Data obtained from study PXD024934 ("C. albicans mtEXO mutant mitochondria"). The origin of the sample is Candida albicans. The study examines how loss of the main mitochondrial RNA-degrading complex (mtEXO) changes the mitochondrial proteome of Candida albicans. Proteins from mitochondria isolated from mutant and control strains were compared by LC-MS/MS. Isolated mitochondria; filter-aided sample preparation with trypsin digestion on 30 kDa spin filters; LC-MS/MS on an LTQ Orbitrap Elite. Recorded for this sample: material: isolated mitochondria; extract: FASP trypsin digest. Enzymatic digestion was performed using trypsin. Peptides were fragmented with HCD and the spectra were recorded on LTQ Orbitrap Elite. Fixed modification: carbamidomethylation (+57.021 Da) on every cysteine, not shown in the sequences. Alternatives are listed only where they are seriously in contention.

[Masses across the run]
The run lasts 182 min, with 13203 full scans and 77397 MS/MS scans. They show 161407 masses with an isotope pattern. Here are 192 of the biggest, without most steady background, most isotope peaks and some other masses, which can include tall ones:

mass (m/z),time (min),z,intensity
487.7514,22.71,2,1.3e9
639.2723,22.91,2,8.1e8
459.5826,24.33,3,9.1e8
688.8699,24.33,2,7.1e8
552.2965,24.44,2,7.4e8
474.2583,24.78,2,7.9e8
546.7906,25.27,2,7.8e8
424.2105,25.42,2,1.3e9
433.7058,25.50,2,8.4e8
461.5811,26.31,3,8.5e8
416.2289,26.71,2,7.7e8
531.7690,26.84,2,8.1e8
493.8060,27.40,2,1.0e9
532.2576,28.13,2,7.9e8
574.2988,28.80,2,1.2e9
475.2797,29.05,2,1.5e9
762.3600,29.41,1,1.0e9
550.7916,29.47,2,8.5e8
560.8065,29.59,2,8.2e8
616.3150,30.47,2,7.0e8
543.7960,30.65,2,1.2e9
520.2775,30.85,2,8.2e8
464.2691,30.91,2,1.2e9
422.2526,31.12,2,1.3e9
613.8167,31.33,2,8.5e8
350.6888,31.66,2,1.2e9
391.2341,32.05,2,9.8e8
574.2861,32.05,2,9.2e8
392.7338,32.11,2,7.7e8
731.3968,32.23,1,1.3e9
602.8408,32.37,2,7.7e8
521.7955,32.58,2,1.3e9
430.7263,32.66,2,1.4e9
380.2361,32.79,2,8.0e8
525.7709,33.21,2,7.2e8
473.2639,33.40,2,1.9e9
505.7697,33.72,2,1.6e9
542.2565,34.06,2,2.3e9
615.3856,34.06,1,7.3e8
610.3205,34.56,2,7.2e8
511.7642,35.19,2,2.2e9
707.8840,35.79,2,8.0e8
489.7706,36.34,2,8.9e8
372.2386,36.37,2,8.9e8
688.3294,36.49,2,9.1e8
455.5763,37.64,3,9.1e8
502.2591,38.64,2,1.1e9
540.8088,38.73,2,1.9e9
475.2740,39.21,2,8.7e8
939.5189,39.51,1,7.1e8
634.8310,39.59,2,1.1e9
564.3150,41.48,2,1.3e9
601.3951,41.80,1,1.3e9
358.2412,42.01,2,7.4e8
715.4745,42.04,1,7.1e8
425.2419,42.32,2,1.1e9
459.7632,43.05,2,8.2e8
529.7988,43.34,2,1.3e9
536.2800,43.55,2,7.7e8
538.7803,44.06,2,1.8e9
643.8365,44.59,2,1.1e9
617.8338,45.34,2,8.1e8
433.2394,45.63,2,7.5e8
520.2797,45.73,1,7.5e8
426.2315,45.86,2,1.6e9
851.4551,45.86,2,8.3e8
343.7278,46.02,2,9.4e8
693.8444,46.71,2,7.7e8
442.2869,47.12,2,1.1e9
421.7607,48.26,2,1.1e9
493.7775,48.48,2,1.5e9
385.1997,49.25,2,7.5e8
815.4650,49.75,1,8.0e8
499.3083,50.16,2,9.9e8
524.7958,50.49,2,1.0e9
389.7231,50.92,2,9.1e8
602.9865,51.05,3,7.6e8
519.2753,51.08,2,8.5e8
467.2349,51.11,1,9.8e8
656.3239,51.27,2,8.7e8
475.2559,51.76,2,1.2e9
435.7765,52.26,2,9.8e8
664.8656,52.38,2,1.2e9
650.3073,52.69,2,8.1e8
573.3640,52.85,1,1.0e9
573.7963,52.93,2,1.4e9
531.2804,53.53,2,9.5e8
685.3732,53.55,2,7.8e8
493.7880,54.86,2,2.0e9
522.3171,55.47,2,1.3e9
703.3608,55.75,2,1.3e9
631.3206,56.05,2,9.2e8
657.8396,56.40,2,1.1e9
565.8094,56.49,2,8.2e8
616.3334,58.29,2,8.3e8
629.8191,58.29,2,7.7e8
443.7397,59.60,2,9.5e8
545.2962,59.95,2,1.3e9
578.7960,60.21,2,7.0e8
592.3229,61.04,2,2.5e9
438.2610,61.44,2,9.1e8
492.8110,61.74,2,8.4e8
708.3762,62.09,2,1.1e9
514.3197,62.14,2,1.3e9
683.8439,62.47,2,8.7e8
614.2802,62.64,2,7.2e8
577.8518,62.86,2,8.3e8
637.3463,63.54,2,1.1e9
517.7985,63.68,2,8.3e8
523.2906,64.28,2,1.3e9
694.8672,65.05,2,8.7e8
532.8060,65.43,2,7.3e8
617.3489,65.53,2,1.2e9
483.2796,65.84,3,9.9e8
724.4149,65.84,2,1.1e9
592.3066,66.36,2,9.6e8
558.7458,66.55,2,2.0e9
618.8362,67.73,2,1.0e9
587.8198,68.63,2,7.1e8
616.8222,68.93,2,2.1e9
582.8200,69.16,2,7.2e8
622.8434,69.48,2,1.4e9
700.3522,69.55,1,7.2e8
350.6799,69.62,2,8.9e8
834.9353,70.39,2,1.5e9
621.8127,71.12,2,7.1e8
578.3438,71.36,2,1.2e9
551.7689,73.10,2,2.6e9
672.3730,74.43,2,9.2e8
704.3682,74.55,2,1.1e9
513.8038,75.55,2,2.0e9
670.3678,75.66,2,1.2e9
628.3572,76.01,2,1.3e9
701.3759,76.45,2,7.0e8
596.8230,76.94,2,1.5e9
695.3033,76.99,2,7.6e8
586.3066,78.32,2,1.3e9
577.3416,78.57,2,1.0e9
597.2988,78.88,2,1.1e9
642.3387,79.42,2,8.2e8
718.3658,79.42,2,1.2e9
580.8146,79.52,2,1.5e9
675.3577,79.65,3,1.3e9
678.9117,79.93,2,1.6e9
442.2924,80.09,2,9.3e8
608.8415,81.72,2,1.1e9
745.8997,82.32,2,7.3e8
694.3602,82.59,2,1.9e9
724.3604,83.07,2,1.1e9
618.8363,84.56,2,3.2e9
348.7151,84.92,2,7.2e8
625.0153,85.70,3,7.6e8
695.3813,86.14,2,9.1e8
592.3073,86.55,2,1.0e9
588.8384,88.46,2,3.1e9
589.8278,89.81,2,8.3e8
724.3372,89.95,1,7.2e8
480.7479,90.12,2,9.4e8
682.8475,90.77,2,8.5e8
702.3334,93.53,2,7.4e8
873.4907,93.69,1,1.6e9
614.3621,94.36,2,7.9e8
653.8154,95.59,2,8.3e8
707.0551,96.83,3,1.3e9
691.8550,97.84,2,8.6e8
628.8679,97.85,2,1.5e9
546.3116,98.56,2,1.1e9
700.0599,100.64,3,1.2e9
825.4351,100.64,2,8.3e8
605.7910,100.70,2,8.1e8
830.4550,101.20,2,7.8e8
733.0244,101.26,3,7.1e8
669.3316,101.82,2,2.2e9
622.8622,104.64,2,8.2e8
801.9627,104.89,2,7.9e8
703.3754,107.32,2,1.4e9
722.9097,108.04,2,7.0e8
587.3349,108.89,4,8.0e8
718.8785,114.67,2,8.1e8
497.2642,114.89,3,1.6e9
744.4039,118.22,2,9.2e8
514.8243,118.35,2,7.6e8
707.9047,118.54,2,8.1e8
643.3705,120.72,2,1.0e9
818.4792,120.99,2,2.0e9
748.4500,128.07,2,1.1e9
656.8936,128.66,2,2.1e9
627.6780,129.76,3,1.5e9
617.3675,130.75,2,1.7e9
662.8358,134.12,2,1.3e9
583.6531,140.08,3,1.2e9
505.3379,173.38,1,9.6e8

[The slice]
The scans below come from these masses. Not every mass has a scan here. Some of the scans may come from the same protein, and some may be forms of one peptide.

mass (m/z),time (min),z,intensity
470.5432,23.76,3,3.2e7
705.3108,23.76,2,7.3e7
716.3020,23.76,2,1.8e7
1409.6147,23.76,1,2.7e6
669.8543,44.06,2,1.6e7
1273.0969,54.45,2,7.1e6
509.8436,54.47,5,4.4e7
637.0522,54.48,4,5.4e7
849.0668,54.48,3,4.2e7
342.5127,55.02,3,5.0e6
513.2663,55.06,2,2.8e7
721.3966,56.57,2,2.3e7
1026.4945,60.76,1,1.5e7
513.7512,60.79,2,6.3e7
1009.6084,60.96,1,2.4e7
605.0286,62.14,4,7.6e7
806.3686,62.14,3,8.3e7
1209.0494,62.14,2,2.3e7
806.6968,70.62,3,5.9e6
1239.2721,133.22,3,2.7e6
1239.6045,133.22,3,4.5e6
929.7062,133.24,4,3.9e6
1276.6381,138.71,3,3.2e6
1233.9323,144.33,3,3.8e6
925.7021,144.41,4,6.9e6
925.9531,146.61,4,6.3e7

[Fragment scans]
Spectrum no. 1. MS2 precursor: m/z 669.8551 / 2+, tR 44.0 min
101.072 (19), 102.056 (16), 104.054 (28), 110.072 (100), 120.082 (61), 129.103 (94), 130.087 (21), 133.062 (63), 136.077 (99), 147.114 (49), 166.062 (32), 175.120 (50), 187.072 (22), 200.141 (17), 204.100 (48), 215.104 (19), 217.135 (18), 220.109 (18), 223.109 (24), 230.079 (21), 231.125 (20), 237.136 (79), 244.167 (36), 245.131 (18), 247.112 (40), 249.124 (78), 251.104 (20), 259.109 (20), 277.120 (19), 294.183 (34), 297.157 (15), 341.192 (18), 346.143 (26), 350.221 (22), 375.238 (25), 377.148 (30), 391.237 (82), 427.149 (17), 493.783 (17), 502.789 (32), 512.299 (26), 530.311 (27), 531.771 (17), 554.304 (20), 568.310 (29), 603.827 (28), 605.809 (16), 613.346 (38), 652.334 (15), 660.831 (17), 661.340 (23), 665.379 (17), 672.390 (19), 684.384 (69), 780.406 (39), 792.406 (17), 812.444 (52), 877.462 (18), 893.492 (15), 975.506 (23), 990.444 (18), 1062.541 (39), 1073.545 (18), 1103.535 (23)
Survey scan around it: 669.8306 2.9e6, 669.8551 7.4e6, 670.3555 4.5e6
Interpretation: KHDRPGLLSMAN
Certainty: fair, 80%
Source protein: Peptidyl-prolyl cis-trans isomerase (CPR3, Q5ALM6), if the peptide is right
Ions assigned:
immonium M 104.054
immonium H 110.072
y1 133.062
y2-NH3 187.072
y2 204.100
b9-H2O^2+ 493.783
b9^2+ 502.789
b10^2+ 568.310
b11^2+ 603.827
y11^2+ 605.809
precursor-NH3^2+ 661.340
y10 1073.545

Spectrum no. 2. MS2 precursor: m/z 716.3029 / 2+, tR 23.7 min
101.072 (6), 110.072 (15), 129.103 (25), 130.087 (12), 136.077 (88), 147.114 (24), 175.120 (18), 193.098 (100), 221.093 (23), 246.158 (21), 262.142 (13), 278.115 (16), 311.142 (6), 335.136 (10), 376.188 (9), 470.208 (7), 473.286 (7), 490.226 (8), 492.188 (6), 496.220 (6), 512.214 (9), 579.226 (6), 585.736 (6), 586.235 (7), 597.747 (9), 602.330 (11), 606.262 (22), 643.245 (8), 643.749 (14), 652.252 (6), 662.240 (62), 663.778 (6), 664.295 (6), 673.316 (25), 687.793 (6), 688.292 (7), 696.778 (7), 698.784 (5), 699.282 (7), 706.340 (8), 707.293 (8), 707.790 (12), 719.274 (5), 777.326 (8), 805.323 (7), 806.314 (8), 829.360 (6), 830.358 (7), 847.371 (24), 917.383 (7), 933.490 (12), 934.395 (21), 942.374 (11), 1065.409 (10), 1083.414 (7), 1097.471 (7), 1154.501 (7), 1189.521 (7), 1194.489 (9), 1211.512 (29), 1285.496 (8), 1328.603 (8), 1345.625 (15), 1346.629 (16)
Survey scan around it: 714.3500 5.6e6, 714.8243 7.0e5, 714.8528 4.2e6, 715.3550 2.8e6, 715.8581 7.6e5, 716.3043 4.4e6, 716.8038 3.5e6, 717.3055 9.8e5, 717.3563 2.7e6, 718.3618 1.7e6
Interpretation: not identified

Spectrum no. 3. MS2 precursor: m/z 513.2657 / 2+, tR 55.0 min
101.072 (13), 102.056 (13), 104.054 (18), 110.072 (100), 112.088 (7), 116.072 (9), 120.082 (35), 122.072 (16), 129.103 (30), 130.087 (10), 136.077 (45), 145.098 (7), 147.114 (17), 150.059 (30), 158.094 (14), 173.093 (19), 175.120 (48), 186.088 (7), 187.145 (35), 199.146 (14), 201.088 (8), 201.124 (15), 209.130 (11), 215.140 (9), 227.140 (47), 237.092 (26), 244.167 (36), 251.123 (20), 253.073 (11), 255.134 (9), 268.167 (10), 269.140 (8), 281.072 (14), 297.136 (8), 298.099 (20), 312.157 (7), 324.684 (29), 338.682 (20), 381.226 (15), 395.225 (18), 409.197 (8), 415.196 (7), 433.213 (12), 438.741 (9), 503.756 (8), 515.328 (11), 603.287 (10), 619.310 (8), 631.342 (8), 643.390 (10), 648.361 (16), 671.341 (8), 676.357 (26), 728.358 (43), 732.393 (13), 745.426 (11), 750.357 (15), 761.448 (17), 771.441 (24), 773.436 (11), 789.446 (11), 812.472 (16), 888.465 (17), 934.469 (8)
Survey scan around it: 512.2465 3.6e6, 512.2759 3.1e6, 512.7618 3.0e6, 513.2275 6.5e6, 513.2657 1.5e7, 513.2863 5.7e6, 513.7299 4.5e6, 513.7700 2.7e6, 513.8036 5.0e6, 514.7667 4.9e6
Interpretation: HDRPGLLSM
Certainty: firm, 98%
Source protein: Peptidyl-prolyl cis-trans isomerase (CPR3, Q5ALM6)
Ions assigned:
immonium M 104.054
immonium H 110.072
immonium R-NH3 112.088
y1 150.059
y2 237.092
internal PGL 268.167
b6^2+ 338.682
b7^2+ 395.225
b3 409.197
b8^2+ 438.741
a6 648.361
b6 676.357
a7 761.448
y7 773.436
b7 789.446
y8 888.465

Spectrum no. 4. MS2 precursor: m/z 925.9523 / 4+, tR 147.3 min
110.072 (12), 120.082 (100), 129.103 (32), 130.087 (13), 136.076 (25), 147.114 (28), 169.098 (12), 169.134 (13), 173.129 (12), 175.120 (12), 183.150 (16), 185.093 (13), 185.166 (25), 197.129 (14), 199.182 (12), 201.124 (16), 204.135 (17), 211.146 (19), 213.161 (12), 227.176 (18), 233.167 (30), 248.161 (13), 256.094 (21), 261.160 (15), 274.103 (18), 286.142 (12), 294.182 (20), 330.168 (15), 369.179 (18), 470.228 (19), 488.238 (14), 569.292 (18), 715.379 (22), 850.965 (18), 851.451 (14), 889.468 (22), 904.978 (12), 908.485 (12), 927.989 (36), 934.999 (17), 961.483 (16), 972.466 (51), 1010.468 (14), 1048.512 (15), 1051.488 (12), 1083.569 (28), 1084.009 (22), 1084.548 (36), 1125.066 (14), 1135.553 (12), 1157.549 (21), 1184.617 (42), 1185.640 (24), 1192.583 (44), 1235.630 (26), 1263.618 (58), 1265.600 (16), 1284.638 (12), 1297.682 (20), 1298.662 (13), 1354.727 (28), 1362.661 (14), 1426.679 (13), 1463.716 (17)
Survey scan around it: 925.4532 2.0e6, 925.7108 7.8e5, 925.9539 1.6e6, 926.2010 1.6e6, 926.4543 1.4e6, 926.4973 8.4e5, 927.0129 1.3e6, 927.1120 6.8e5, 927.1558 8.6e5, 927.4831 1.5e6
Interpretation: HDRPGLLSMANAGPNTN(+0.98)GSQFFITTVPCPWLDGK picked at isotope +1
Certainty: tentative, 55%
Close rivals: HDRPGLLSMANAGPN(+0.98)TNGSQFFITTVPCPWLDGK picked at isotope +1, speculative, 10%
Source protein: Peptidyl-prolyl cis-trans isomerase (CPR3, Q5ALM6), if the peptide is right
Ions assigned (first sequence):
immonium H 110.072
immonium F 120.082
y1-H2O 129.103
y1-NH3 130.087
y1 147.114
y2 204.135
internal TN(+0.98)G-H2O 256.094
internal TN(+0.98)G 274.103
internal LDG 286.142
b6-NH3^2+ 330.168
b4-H2O 488.238
y6 715.379
y8 972.466
b20^2+ 1010.468
b21^2+ 1084.009
b22^2+ 1157.549
b11 1192.583
a12 1235.630
b12 1263.618

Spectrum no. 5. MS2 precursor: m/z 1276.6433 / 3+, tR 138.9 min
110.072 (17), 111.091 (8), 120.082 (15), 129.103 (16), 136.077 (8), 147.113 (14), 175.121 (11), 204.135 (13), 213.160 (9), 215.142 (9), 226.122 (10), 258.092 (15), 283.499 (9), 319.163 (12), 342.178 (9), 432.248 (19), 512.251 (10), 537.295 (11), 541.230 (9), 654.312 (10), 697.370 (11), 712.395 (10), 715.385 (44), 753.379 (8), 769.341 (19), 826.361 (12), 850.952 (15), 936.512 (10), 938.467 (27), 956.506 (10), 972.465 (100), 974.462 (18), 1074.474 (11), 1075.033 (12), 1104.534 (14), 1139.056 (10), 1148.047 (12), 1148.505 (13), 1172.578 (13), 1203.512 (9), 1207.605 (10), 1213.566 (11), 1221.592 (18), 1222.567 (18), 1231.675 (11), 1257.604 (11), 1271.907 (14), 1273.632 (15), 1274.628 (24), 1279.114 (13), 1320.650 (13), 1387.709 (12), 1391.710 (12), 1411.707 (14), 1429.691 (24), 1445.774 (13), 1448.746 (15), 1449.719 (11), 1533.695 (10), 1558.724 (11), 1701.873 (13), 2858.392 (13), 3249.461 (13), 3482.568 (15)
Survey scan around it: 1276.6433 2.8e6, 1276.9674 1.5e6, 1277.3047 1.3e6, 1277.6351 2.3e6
Interpretation: KHDRPGLLSMANAGPNTN(+0.98)GSQFFITTVPCPWLDGK
Certainty: fair, 80%
Close rivals: KHDRPGLLSMANAGPN(+0.98)TNGSQFFITTVPCPWLDGK, speculative, 10%
Source protein: Peptidyl-prolyl cis-trans isomerase (CPR3, Q5ALM6)
Ions assigned (first sequence):
immonium H 110.072
immonium F 120.082
y1-H2O 129.103
y1 147.113
y2 204.135
internal AGP 226.122
y3 319.163
y4 432.248
internal PWLD 512.251
b4 537.295
internal PCPWL 654.312
y6-H2O 697.370
y6 715.385
internal PCPWLD 769.341
b18^2+ 938.467
y8 972.465
b22-H2O^2+ 1139.056
b22^2+ 1148.047
y10 1172.578
b23^2+ 1221.592
y11 1273.632
b13 1391.710
b14 1448.746

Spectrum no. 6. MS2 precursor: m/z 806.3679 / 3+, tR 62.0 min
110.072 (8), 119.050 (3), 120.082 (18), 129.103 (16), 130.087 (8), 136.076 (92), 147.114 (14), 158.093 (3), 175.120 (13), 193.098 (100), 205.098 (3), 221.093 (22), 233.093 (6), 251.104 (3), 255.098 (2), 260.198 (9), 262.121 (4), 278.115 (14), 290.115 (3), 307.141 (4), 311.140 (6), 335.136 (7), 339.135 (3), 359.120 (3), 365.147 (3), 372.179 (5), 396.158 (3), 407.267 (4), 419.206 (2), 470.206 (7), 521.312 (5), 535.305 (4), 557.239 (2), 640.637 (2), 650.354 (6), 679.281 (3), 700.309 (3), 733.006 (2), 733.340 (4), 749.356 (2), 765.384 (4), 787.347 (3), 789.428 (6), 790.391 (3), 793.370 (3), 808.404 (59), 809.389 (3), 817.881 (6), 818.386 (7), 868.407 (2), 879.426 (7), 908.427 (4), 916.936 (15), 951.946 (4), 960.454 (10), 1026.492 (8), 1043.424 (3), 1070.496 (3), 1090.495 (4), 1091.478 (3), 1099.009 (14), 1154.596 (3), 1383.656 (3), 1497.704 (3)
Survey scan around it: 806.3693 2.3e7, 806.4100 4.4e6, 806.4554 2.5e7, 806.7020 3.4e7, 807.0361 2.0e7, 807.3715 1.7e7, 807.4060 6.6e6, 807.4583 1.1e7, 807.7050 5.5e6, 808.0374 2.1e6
Interpretation: GYGGYSPTHNNDKFNDENFIK
Certainty: firm, 99%
Source protein: Peptidyl-prolyl cis-trans isomerase (CPR3, Q5ALM6)
Ions assigned:
immonium H 110.072
immonium F 120.082
y1-H2O 129.103
y1-NH3 130.087
immonium Y 136.076
y1 147.114
a2 193.098
b2 221.093
internal YS-H2O 233.093
internal YS 251.104
y2 260.198
internal FN 262.121
b3 278.115
a4 307.141
b4 335.136
internal NDE 359.120
internal GGYS 365.147
y3 407.267
y4 521.312
y5 650.354
internal PTHNND 679.281
y19^3+ 733.006
y19^3+ M+1 733.340
y12^2+ 749.356
y6 765.384
y13^2+ 817.881
y13^2+ M+1 818.386
y14^2+ 868.407
y7 879.426
y15-NH3^2+ 908.427
y15^2+ 916.936
y16-NH3^2+ 951.946
y16^2+ 960.454
y8 1026.492
y18^2+ 1070.496
y19-NH3^2+ 1090.495
y19^2+ 1099.009
y9 1154.596
y11 1383.656
y12 1497.704

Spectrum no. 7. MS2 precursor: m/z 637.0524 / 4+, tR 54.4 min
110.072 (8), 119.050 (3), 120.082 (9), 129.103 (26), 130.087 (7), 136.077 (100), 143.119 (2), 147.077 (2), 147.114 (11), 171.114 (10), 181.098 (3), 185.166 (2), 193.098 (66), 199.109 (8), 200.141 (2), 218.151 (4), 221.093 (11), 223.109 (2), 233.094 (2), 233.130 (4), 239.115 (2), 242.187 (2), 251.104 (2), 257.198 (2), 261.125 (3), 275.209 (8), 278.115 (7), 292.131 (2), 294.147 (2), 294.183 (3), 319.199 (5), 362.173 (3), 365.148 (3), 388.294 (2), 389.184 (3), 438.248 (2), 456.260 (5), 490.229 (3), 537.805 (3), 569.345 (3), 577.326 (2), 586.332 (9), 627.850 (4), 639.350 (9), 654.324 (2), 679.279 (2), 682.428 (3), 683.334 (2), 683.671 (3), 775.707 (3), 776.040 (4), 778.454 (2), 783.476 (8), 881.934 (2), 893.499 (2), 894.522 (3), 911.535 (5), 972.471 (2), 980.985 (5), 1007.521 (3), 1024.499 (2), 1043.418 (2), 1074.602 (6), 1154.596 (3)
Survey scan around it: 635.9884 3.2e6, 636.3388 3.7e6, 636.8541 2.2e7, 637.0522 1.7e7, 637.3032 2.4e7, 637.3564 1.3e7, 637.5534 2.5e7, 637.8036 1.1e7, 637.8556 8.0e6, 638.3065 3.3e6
Against scan 6, the neutral mass is about 128.10 Da heavier. The peaks in common include scan 6's b2, b3 and y1. Shifted by that mass, divided by the ion's charge: that scan's y2 to 388.294 (y3 here), y5 to 778.454 (y6 here), y7 to 1007.521 (y8 here), y8 to 1154.596 (y9 here), y13^2+ to 881.934 (y14^2+ here).
Interpretation: GYGGYSPTHNNDKFNDENFIKK
Certainty: firm, 99%
Source protein: Peptidyl-prolyl cis-trans isomerase (CPR3, Q5ALM6)
Ions assigned:
immonium H 110.072
immonium F 120.082
y1-H2O 129.103
y1-NH3 130.087
immonium Y 136.077
y1 147.114
a2 193.098
b2 221.093
internal YS-CO 223.109
internal YS-H2O 233.094
internal TH 239.115
internal IK 242.187
internal YS 251.104
y2-H2O 257.198
y2 275.209
b3 278.115
internal GGYS 365.148
y3 388.294
y16^3+ 654.324
internal PTHNND 679.279
y17^3+ 683.334
y17^3+ M+1 683.671
y20^3+ 775.707
y20^3+ M+1 776.040
y6 778.454
y14^2+ 881.934
y16-NH3^2+ 972.471
y16^2+ 980.985
y8 1007.521
y17^2+ 1024.499
y9 1154.596
Further peaks fit a co-eluting peptide: TPYQTLLHTAK [z=2] - b2 199.109, y2 218.151, y3 319.199, b3 362.173, y4 456.260, b4 490.229, y5 569.345, y6 682.428, y7 783.476, y8 911.535, y9 1074.602

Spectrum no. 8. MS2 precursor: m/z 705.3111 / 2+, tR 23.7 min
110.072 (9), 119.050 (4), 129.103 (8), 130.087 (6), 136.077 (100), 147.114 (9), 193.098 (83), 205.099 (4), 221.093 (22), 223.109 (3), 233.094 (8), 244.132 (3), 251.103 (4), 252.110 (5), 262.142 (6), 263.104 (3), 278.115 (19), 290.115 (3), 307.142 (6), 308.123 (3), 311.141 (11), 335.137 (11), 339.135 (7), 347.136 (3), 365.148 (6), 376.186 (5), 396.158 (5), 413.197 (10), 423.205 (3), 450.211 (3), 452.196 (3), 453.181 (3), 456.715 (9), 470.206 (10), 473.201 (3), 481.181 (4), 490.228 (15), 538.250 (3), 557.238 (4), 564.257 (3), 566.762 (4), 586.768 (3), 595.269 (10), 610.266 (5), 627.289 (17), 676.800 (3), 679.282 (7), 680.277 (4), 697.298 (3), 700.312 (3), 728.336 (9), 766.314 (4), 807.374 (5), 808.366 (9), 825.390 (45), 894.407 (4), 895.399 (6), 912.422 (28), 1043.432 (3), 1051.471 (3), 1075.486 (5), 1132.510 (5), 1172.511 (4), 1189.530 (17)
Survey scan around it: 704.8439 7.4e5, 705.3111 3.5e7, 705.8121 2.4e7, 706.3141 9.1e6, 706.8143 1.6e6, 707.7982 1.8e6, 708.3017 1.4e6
Compared with scan 6, the neutral mass is about 1007.47 Da lighter. The peaks in common include that scan's b2, b3, b4 and y1. Moved by the same mass, divided by the ion's charge: scan 6's y11 to 376.186 (y3 here), y12 to 490.228 (y4 here), y15^2+ to 413.197 (y7^2+ here), y16^2+ to 456.715 (y8^2+ here), y18^2+ to 566.762 (y10^2+ here).
Interpretation: GYGGYSPTHNNDK
Certainty: firm, 99%
Source protein: Peptidyl-prolyl cis-trans isomerase (CPR3, Q5ALM6)
Ions assigned:
immonium H 110.072
y1-H2O 129.103
y1-NH3 130.087
immonium Y 136.077
y1 147.114
a2 193.098
b2 221.093
internal YS-CO 223.109
internal YS-H2O 233.094
y2-H2O 244.132
internal YS 251.103
internal HN 252.110
y2 262.142
b3 278.115
a4 307.142
b4 335.137
internal GGYS 365.148
y3 376.186
y7^2+ 413.197
internal PTHN 450.211
y8^2+ 456.715
y4-NH3 473.201
internal HNND 481.181
y4 490.228
y9^2+ 538.250
internal PTHNN 564.257
y10^2+ 566.762
y11^2+ 595.269
y5-NH3 610.266
y5 627.289
y12^2+ 676.800
internal PTHNND 679.282
y6 728.336
y7-H2O 807.374
y7-NH3 808.366
y7 825.390
y8-H2O 894.407
y8-NH3 895.399
y8 912.422
y9 1075.486
y10 1132.510
y11-NH3 1172.511
y11 1189.530

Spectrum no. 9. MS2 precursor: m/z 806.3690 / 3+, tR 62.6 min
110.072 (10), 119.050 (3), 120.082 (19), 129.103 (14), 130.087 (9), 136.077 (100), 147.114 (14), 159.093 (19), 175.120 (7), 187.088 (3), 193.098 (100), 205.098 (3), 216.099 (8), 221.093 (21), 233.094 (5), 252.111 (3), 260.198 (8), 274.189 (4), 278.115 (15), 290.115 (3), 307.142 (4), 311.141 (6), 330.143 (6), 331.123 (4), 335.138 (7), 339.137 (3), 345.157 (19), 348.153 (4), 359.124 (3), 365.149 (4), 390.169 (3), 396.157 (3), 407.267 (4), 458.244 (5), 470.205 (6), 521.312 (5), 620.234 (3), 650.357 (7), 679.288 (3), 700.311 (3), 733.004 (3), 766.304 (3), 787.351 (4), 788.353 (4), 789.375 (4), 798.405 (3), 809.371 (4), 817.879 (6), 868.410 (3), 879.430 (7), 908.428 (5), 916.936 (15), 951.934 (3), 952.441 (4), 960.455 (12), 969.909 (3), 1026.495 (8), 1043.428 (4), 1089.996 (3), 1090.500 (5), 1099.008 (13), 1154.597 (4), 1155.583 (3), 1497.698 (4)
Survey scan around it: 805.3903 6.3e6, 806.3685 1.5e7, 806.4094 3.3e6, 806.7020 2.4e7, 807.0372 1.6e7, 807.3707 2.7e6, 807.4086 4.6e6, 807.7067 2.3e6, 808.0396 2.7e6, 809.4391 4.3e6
Same precursor as scan 6. Recurring here: scan 6's y9, y12, y13^2+, y14^2+, y15^2+, y16^2+, y19^2+ and y19^3+.
Interpretation: GYGGYSPTHNNDKFNDENFIK
Certainty: firm, 99%
Source protein: Peptidyl-prolyl cis-trans isomerase (CPR3, Q5ALM6)
Ions assigned:
immonium H 110.072
immonium F 120.082
y1-H2O 129.103
y1-NH3 130.087
immonium Y 136.077
y1 147.114
a2 193.098
b2 221.093
internal HN 252.111
y2 260.198
b3 278.115
a4 307.142
b4 335.138
internal NDE 359.124
internal GGYS 365.149
y3 407.267
y4 521.312
y5 650.357
internal PTHNND 679.288
y19^3+ 733.004
y13-NH3^2+ 809.371
y13^2+ 817.879
y14^2+ 868.410
y7 879.430
y15-NH3^2+ 908.428
y15^2+ 916.936
y16-NH3^2+ 951.934
y16-NH3^2+ M+1 952.441
y16^2+ 960.455
y8 1026.495
y19-H2O^2+ 1089.996
y19-NH3^2+ 1090.500
y19^2+ 1099.008
y9 1154.597
y12 1497.698

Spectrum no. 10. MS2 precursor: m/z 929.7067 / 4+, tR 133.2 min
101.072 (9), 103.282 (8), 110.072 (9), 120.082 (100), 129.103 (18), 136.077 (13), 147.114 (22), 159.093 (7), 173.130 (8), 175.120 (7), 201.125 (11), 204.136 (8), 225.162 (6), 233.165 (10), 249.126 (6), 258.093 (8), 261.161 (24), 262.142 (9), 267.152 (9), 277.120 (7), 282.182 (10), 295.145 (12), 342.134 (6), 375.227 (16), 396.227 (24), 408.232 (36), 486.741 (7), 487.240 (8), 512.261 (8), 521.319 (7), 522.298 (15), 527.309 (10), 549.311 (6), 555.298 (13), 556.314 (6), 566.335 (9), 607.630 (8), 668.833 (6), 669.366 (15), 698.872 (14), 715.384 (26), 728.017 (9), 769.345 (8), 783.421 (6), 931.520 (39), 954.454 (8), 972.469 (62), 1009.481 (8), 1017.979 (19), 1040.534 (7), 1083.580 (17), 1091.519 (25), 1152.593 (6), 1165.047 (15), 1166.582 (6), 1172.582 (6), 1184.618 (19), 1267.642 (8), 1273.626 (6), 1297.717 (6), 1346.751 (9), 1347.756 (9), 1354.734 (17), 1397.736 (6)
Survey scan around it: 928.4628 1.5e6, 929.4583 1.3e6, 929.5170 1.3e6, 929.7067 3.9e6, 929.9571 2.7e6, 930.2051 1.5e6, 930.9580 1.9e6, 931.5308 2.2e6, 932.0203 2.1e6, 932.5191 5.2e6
Interpretation: HDRPGLLSM(+15.99)ANAGPNTNGSQFFITTVPCPWLDGK picked at isotope +1
Certainty: good, 85%
Source protein: Peptidyl-prolyl cis-trans isomerase (CPR3, Q5ALM6)
Ions assigned:
immonium Q 101.072
immonium H 110.072
immonium F 120.082
y1-H2O 129.103
y1 147.114
immonium W 159.093
y2 204.136
internal FFI 408.232
y8^2+ 486.741
y8^2+ M+1 487.240
b9^2+ 512.261
b13^2+ 668.833
y6 715.384
b21^3+ 728.017
internal PCPWLD 769.345
y8-H2O 954.454
y8 972.469
b20-NH3^2+ 1009.481
b20^2+ 1017.979
b21^2+ 1091.519
b22^2+ 1165.047
y10 1172.582
y11 1273.626

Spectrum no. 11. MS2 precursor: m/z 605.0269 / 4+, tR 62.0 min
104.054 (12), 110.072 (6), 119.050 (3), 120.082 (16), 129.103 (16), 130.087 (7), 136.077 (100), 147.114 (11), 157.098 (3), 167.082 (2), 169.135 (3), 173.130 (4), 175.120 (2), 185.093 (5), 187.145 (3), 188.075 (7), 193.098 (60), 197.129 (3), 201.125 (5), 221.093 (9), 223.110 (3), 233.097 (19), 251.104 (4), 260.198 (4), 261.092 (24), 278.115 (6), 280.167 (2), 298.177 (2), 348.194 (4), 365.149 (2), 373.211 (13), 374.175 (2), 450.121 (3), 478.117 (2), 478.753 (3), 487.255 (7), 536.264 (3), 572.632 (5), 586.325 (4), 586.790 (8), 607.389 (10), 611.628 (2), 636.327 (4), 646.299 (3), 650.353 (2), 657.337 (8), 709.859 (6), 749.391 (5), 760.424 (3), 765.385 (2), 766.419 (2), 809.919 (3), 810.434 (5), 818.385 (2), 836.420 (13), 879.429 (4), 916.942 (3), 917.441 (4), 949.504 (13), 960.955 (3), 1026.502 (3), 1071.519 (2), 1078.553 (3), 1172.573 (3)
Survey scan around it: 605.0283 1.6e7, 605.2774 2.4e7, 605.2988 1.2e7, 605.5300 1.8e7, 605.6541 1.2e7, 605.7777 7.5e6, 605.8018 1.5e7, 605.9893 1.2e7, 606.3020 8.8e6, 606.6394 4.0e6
Same neutral mass as scan 6, in a different charge state and at about the same time. The peaks in common include scan 6's b3, y1, y2, y5, y6, y7, y8 and y15^2+.
Interpretation: GYGGYSPTHNNDKFNDENFIK
Certainty: good, 90%
Source protein: Peptidyl-prolyl cis-trans isomerase (CPR3, Q5ALM6)
Ions assigned:
immonium H 110.072
immonium F 120.082
y1-H2O 129.103
y1-NH3 130.087
immonium Y 136.077
y1 147.114
internal SP-CO 157.098
internal SP-H2O 167.082
internal SP 185.093
a2 193.098
b2 221.093
internal YS-CO 223.110
internal YS 251.104
y2 260.198
b3 278.115
internal GGYS 365.149
y15^3+ 611.628
y5 650.353
y6 765.385
y7 879.429
y15^2+ 916.942
y15^2+ M+1 917.441
y8 1026.502

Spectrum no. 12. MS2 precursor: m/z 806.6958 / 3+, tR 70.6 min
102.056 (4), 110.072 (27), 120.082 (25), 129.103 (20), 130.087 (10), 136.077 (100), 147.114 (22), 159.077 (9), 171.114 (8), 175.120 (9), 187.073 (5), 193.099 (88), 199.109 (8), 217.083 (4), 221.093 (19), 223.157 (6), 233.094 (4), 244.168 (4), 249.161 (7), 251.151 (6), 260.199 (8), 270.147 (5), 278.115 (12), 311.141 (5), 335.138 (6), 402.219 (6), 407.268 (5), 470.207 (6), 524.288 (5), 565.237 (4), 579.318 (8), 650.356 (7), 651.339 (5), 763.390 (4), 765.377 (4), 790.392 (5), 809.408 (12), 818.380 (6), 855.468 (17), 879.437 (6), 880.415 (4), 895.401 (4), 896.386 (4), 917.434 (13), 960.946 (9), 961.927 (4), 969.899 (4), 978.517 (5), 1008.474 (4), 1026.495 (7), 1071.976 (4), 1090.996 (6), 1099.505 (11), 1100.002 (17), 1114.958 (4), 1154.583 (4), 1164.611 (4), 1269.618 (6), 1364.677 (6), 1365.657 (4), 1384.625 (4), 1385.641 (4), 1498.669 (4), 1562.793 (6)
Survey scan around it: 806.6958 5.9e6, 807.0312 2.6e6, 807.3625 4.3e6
Compared with scan 9, this peptide measures about 0.98 Da heavier. The peaks in common include that scan's b3, b4, y1, y2, y3, y5, y8 and y9. Shifted by that mass, divided by the ion's charge: scan 9's y13^2+ to 818.380, y15^2+ to 917.434, y16^2+ to 960.946, y19^2+ to 1099.505.
Interpretation: GYGGYSPTHNN(+0.98)DKFNDENFIK
Certainty: tentative, 60%
Close rivals: GYGGYSPTHN(+0.98)NDKFNDENFIK, speculative, 35%
The peaks do not settle the modification site.
Source protein: Peptidyl-prolyl cis-trans isomerase (CPR3, Q5ALM6)
Ions assigned (first sequence):
immonium E 102.056
immonium H 110.072
immonium F 120.082
y1-H2O 129.103
y1-NH3 130.087
immonium Y 136.077
y1 147.114
internal PT-CO 171.114
a2 193.099
internal PT 199.109
b2 221.093
y2 260.199
b3 278.115
b4 335.138
y3 407.268
internal PTHNN(+0.98) 565.237
y5 650.356
y6 765.377
y13^2+ 818.380
y15^2+ 917.434
y16^2+ 960.946
y8 1026.495
y19-NH3^2+ 1090.996
y19^2+ 1099.505
y19^2+ M+1 1100.002
y9 1154.583
y10 1269.618

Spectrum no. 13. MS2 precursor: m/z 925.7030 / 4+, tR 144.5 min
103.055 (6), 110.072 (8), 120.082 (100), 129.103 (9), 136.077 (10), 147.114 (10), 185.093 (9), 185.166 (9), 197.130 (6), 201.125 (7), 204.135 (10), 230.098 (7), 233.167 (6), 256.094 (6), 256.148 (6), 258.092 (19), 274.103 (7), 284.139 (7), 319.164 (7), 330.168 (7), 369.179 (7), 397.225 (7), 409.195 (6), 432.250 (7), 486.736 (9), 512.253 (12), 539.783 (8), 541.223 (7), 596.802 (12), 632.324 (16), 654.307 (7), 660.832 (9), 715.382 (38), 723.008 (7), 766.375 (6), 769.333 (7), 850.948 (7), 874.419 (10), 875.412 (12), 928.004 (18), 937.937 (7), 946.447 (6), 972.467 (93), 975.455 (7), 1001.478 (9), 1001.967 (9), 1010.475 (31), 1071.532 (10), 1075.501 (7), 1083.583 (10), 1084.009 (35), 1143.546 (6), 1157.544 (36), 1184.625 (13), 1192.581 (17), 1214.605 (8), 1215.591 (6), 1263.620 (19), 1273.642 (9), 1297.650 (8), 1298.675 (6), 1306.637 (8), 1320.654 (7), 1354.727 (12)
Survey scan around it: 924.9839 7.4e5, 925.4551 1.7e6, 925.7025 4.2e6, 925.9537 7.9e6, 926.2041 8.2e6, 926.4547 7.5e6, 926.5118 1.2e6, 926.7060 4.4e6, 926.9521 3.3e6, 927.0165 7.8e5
Interpretation: HDRPGLLSMANAGPNTN(+0.98)GSQFFITTVPCPWLDGK
Certainty: good, 90%
Source protein: Peptidyl-prolyl cis-trans isomerase (CPR3, Q5ALM6)
Ions assigned:
immonium H 110.072
immonium F 120.082
y1-H2O 129.103
y1 147.114
internal VP 197.130
internal LS 201.125
y2 204.135
internal PC-CO 230.098
internal TN(+0.98)G-H2O 256.094
internal PW-CO 256.148
internal PC 258.092
internal TN(+0.98)G 274.103
internal PW 284.139
y3 319.164
b6-NH3^2+ 330.168
internal PWL 397.225
b3 409.195
y4 432.250
y8^2+ 486.736
internal PWLD 512.253
b10^2+ 539.783
internal PCPW 541.223
b11^2+ 596.802
b12^2+ 632.324
internal PCPWL 654.307
b13^2+ 660.832
y6 715.382
b21^3+ 723.008
b15^2+ 766.375
b17^2+ 874.419
y7 875.412
b19-NH3^2+ 937.937
b19^2+ 946.447
y8 972.467
b20-H2O^2+ 1001.478
b20-NH3^2+ 1001.967
b20^2+ 1010.475
y9 1071.532
b21-NH3^2+ 1075.501
b21^2+ 1084.009
b22^2+ 1157.544
y11 1273.642
b13 1320.654

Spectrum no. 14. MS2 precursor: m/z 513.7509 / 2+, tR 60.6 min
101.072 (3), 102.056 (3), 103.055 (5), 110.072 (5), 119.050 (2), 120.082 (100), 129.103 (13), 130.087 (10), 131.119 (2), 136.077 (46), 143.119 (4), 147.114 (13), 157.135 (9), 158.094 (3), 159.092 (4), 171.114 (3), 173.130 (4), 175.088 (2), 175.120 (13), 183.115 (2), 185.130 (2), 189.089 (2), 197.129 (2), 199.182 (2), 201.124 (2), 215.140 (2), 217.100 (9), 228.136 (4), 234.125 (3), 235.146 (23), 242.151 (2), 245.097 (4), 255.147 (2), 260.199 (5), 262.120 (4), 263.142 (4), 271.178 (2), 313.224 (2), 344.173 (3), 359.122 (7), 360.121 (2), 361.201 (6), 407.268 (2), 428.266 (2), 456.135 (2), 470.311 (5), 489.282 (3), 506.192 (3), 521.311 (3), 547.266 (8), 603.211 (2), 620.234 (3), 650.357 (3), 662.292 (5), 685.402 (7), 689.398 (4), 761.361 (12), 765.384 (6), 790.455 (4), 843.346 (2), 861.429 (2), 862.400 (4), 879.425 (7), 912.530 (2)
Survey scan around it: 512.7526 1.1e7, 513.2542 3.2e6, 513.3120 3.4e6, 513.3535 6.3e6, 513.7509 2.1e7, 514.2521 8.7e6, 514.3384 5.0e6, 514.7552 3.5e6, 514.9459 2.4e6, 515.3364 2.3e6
Compared with scan 11, this peptide measures about 1390.59 Da lighter. Recurring here: scan 11's y1, y2, y5, y6 and y7.
Interpretation: FNDENFIK
Certainty: firm, 99%
Source protein: Peptidyl-prolyl cis-trans isomerase (CPR3, Q5ALM6)
Ions assigned:
immonium E 102.056
immonium F 120.082
y1-H2O 129.103
y1-NH3 130.087
y1 147.114
a2 234.125
y2 260.199
b2 262.120
internal NDE 359.122
b3-NH3 360.121
y3 407.268
b4 506.192
y4 521.311
b5-NH3 603.211
b5 620.234
y5 650.357
y6 765.384
y7-NH3 862.400
y7 879.425

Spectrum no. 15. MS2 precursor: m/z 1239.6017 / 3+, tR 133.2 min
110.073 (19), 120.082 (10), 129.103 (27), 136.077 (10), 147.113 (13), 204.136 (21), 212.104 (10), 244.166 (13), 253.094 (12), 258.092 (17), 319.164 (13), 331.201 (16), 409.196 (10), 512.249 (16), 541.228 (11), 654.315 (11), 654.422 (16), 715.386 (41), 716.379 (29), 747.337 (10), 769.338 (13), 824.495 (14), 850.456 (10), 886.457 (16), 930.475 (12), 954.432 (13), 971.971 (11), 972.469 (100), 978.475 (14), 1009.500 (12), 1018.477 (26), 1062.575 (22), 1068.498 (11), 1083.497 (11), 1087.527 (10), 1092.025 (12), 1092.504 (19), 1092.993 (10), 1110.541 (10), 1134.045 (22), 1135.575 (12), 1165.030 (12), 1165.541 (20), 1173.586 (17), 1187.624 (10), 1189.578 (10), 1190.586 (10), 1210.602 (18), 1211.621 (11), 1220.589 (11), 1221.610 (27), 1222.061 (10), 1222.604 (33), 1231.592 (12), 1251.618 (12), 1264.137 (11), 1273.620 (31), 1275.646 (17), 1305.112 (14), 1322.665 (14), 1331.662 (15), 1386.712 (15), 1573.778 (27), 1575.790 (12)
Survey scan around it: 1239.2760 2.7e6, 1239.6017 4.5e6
Interpretation: HDRPGLLSM(+15.99)ANAGPNTN(+0.98)GSQFFITTVPCPWLDGK picked at isotope +1
Certainty: fair, 70%
Close rivals: HDRPGLLSM(+15.99)ANAGPN(+0.98)TNGSQFFITTVPCPWLDGK picked at isotope +1, speculative, 10%; HDRPGLLSM(+15.99)AN(+0.98)AGPNTNGSQFFITTVPCPWLDGK picked at isotope +1, speculative, 5%
Source protein: Peptidyl-prolyl cis-trans isomerase (CPR3, Q5ALM6)
Ions assigned (first sequence):
immonium H 110.073
immonium F 120.082
y1-H2O 129.103
y1 147.113
y2 204.136
b2 253.094
y3 319.164
b3 409.196
b9^2+ 512.249
internal PCPW 541.228
y6 715.386
internal PCPWLD 769.338
b19^2+ 954.432
y8 972.469
b20^2+ 1018.477
b21-NH3^2+ 1083.497
b22^2+ 1165.541
y21^2+ 1190.586
b23^2+ 1222.061
y11 1273.620
y12 1386.712

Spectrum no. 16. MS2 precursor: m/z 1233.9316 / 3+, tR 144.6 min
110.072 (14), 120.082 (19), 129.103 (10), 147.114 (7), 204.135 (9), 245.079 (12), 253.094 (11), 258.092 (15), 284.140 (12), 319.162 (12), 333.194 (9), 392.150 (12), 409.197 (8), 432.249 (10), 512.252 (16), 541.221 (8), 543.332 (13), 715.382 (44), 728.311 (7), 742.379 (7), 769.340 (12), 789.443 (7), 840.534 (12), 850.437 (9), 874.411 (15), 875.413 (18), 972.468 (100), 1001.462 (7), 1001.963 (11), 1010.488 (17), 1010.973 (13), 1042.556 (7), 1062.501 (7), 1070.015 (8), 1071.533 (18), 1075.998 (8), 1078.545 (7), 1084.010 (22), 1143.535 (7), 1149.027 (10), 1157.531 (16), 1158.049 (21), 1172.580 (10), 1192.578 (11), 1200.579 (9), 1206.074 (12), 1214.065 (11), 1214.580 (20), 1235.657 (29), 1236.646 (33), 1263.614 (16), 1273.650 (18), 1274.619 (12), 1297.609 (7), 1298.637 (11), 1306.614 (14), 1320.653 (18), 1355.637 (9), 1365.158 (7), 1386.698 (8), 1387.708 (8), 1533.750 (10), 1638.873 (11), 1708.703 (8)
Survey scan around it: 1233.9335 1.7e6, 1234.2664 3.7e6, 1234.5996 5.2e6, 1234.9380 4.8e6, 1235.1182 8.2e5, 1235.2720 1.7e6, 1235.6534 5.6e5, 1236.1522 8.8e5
Same neutral mass as scan 13, at another charge and at about the same time. The peaks in common include that scan's y2, y3, y4, y6, y7, y8, y9 and y11.
Interpretation: HDRPGLLSMANAGPNTN(+0.98)GSQFFITTVPCPWLDGK
Certainty: good, 85%
Close rivals: HDRPGLLSMANAGPN(+0.98)TNGSQFFITTVPCPWLDGK, speculative, 10%
The peaks do not settle the modification site.
Source protein: Peptidyl-prolyl cis-trans isomerase (CPR3, Q5ALM6)
Ions assigned (first sequence):
immonium H 110.072
immonium F 120.082
y1-H2O 129.103
y1 147.114
y2 204.135
b2 253.094
internal PC 258.092
internal PW 284.140
y3 319.162
b3 409.197
y4 432.249
internal PWLD 512.252
y6 715.382
internal PCPWLD 769.340
b7 789.443
b17^2+ 874.411
y7 875.413
y8 972.468
b20-H2O^2+ 1001.462
b20-NH3^2+ 1001.963
b20^2+ 1010.488
y9 1071.533
y19-H2O^2+ 1075.998
b10 1078.545
b21^2+ 1084.010
b22-NH3^2+ 1149.027
b22^2+ 1157.531
y10 1172.580
b11 1192.578
b23^2+ 1214.065
b12 1263.614
y11 1273.650
b25-NH3^2+ 1306.614
b13 1320.653
b26-H2O^2+ 1355.637
y12 1386.698
y12 M+1 1387.708
y13 1533.750

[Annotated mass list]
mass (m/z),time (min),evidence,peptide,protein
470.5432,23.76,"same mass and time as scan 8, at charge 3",GYGGYSPTHNNDK,CPR3
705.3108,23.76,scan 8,GYGGYSPTHNNDK,CPR3
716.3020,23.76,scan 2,not assigned,-
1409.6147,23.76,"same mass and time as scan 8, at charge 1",GYGGYSPTHNNDK,CPR3
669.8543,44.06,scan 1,KHDRPGLLSMAN (uncertain),"CPR3, if the peptide is right"
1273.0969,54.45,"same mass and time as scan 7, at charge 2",GYGGYSPTHNNDKFNDENFIKK,CPR3
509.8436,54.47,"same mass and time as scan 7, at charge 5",GYGGYSPTHNNDKFNDENFIKK,CPR3
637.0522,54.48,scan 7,GYGGYSPTHNNDKFNDENFIKK,CPR3
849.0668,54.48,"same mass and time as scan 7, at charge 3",GYGGYSPTHNNDKFNDENFIKK,CPR3
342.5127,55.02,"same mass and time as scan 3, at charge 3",HDRPGLLSM,CPR3
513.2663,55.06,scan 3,HDRPGLLSM,CPR3
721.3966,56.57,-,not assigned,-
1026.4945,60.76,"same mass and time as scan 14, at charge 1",FNDENFIK,CPR3
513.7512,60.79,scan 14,FNDENFIK,CPR3
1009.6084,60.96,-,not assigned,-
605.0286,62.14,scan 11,GYGGYSPTHNNDKFNDENFIK,CPR3
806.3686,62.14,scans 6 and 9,GYGGYSPTHNNDKFNDENFIK,CPR3
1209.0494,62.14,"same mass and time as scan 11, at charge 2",GYGGYSPTHNNDKFNDENFIK,CPR3
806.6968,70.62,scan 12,GYGGYSPTHNN(+0.98)DKFNDENFIK (site uncertain),CPR3
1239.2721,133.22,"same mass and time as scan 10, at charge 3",HDRPGLLSM(+15.99)ANAGPNTNGSQFFITTVPCPWLDGK picked at isotope +1,CPR3
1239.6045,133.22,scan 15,HDRPGLLSM(+15.99)ANAGPNTN(+0.98)GSQFFITTVPCPWLDGK picked at isotope +1 (uncertain),CPR3
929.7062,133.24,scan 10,HDRPGLLSM(+15.99)ANAGPNTNGSQFFITTVPCPWLDGK picked at isotope +1,CPR3
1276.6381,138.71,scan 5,KHDRPGLLSMANAGPNTN(+0.98)GSQFFITTVPCPWLDGK (uncertain),CPR3
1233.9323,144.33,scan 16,HDRPGLLSMANAGPNTN(+0.98)GSQFFITTVPCPWLDGK (site uncertain),CPR3
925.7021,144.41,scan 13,HDRPGLLSMANAGPNTN(+0.98)GSQFFITTVPCPWLDGK,CPR3
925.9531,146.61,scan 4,HDRPGLLSMANAGPNTN(+0.98)GSQFFITTVPCPWLDGK picked at isotope +1 (uncertain),"CPR3, if the peptide is right"

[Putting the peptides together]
- Scans 3, 5, 6, 7, 8, 9, 10, 11, 12, 13, 14, 15 and 16: 7 peptides of Peptidyl-prolyl cis-trans isomerase (CPR3, Q5ALM6). These scans cover residues 95-150 of its 191 residues. Scans 1 and 4 may belong here too.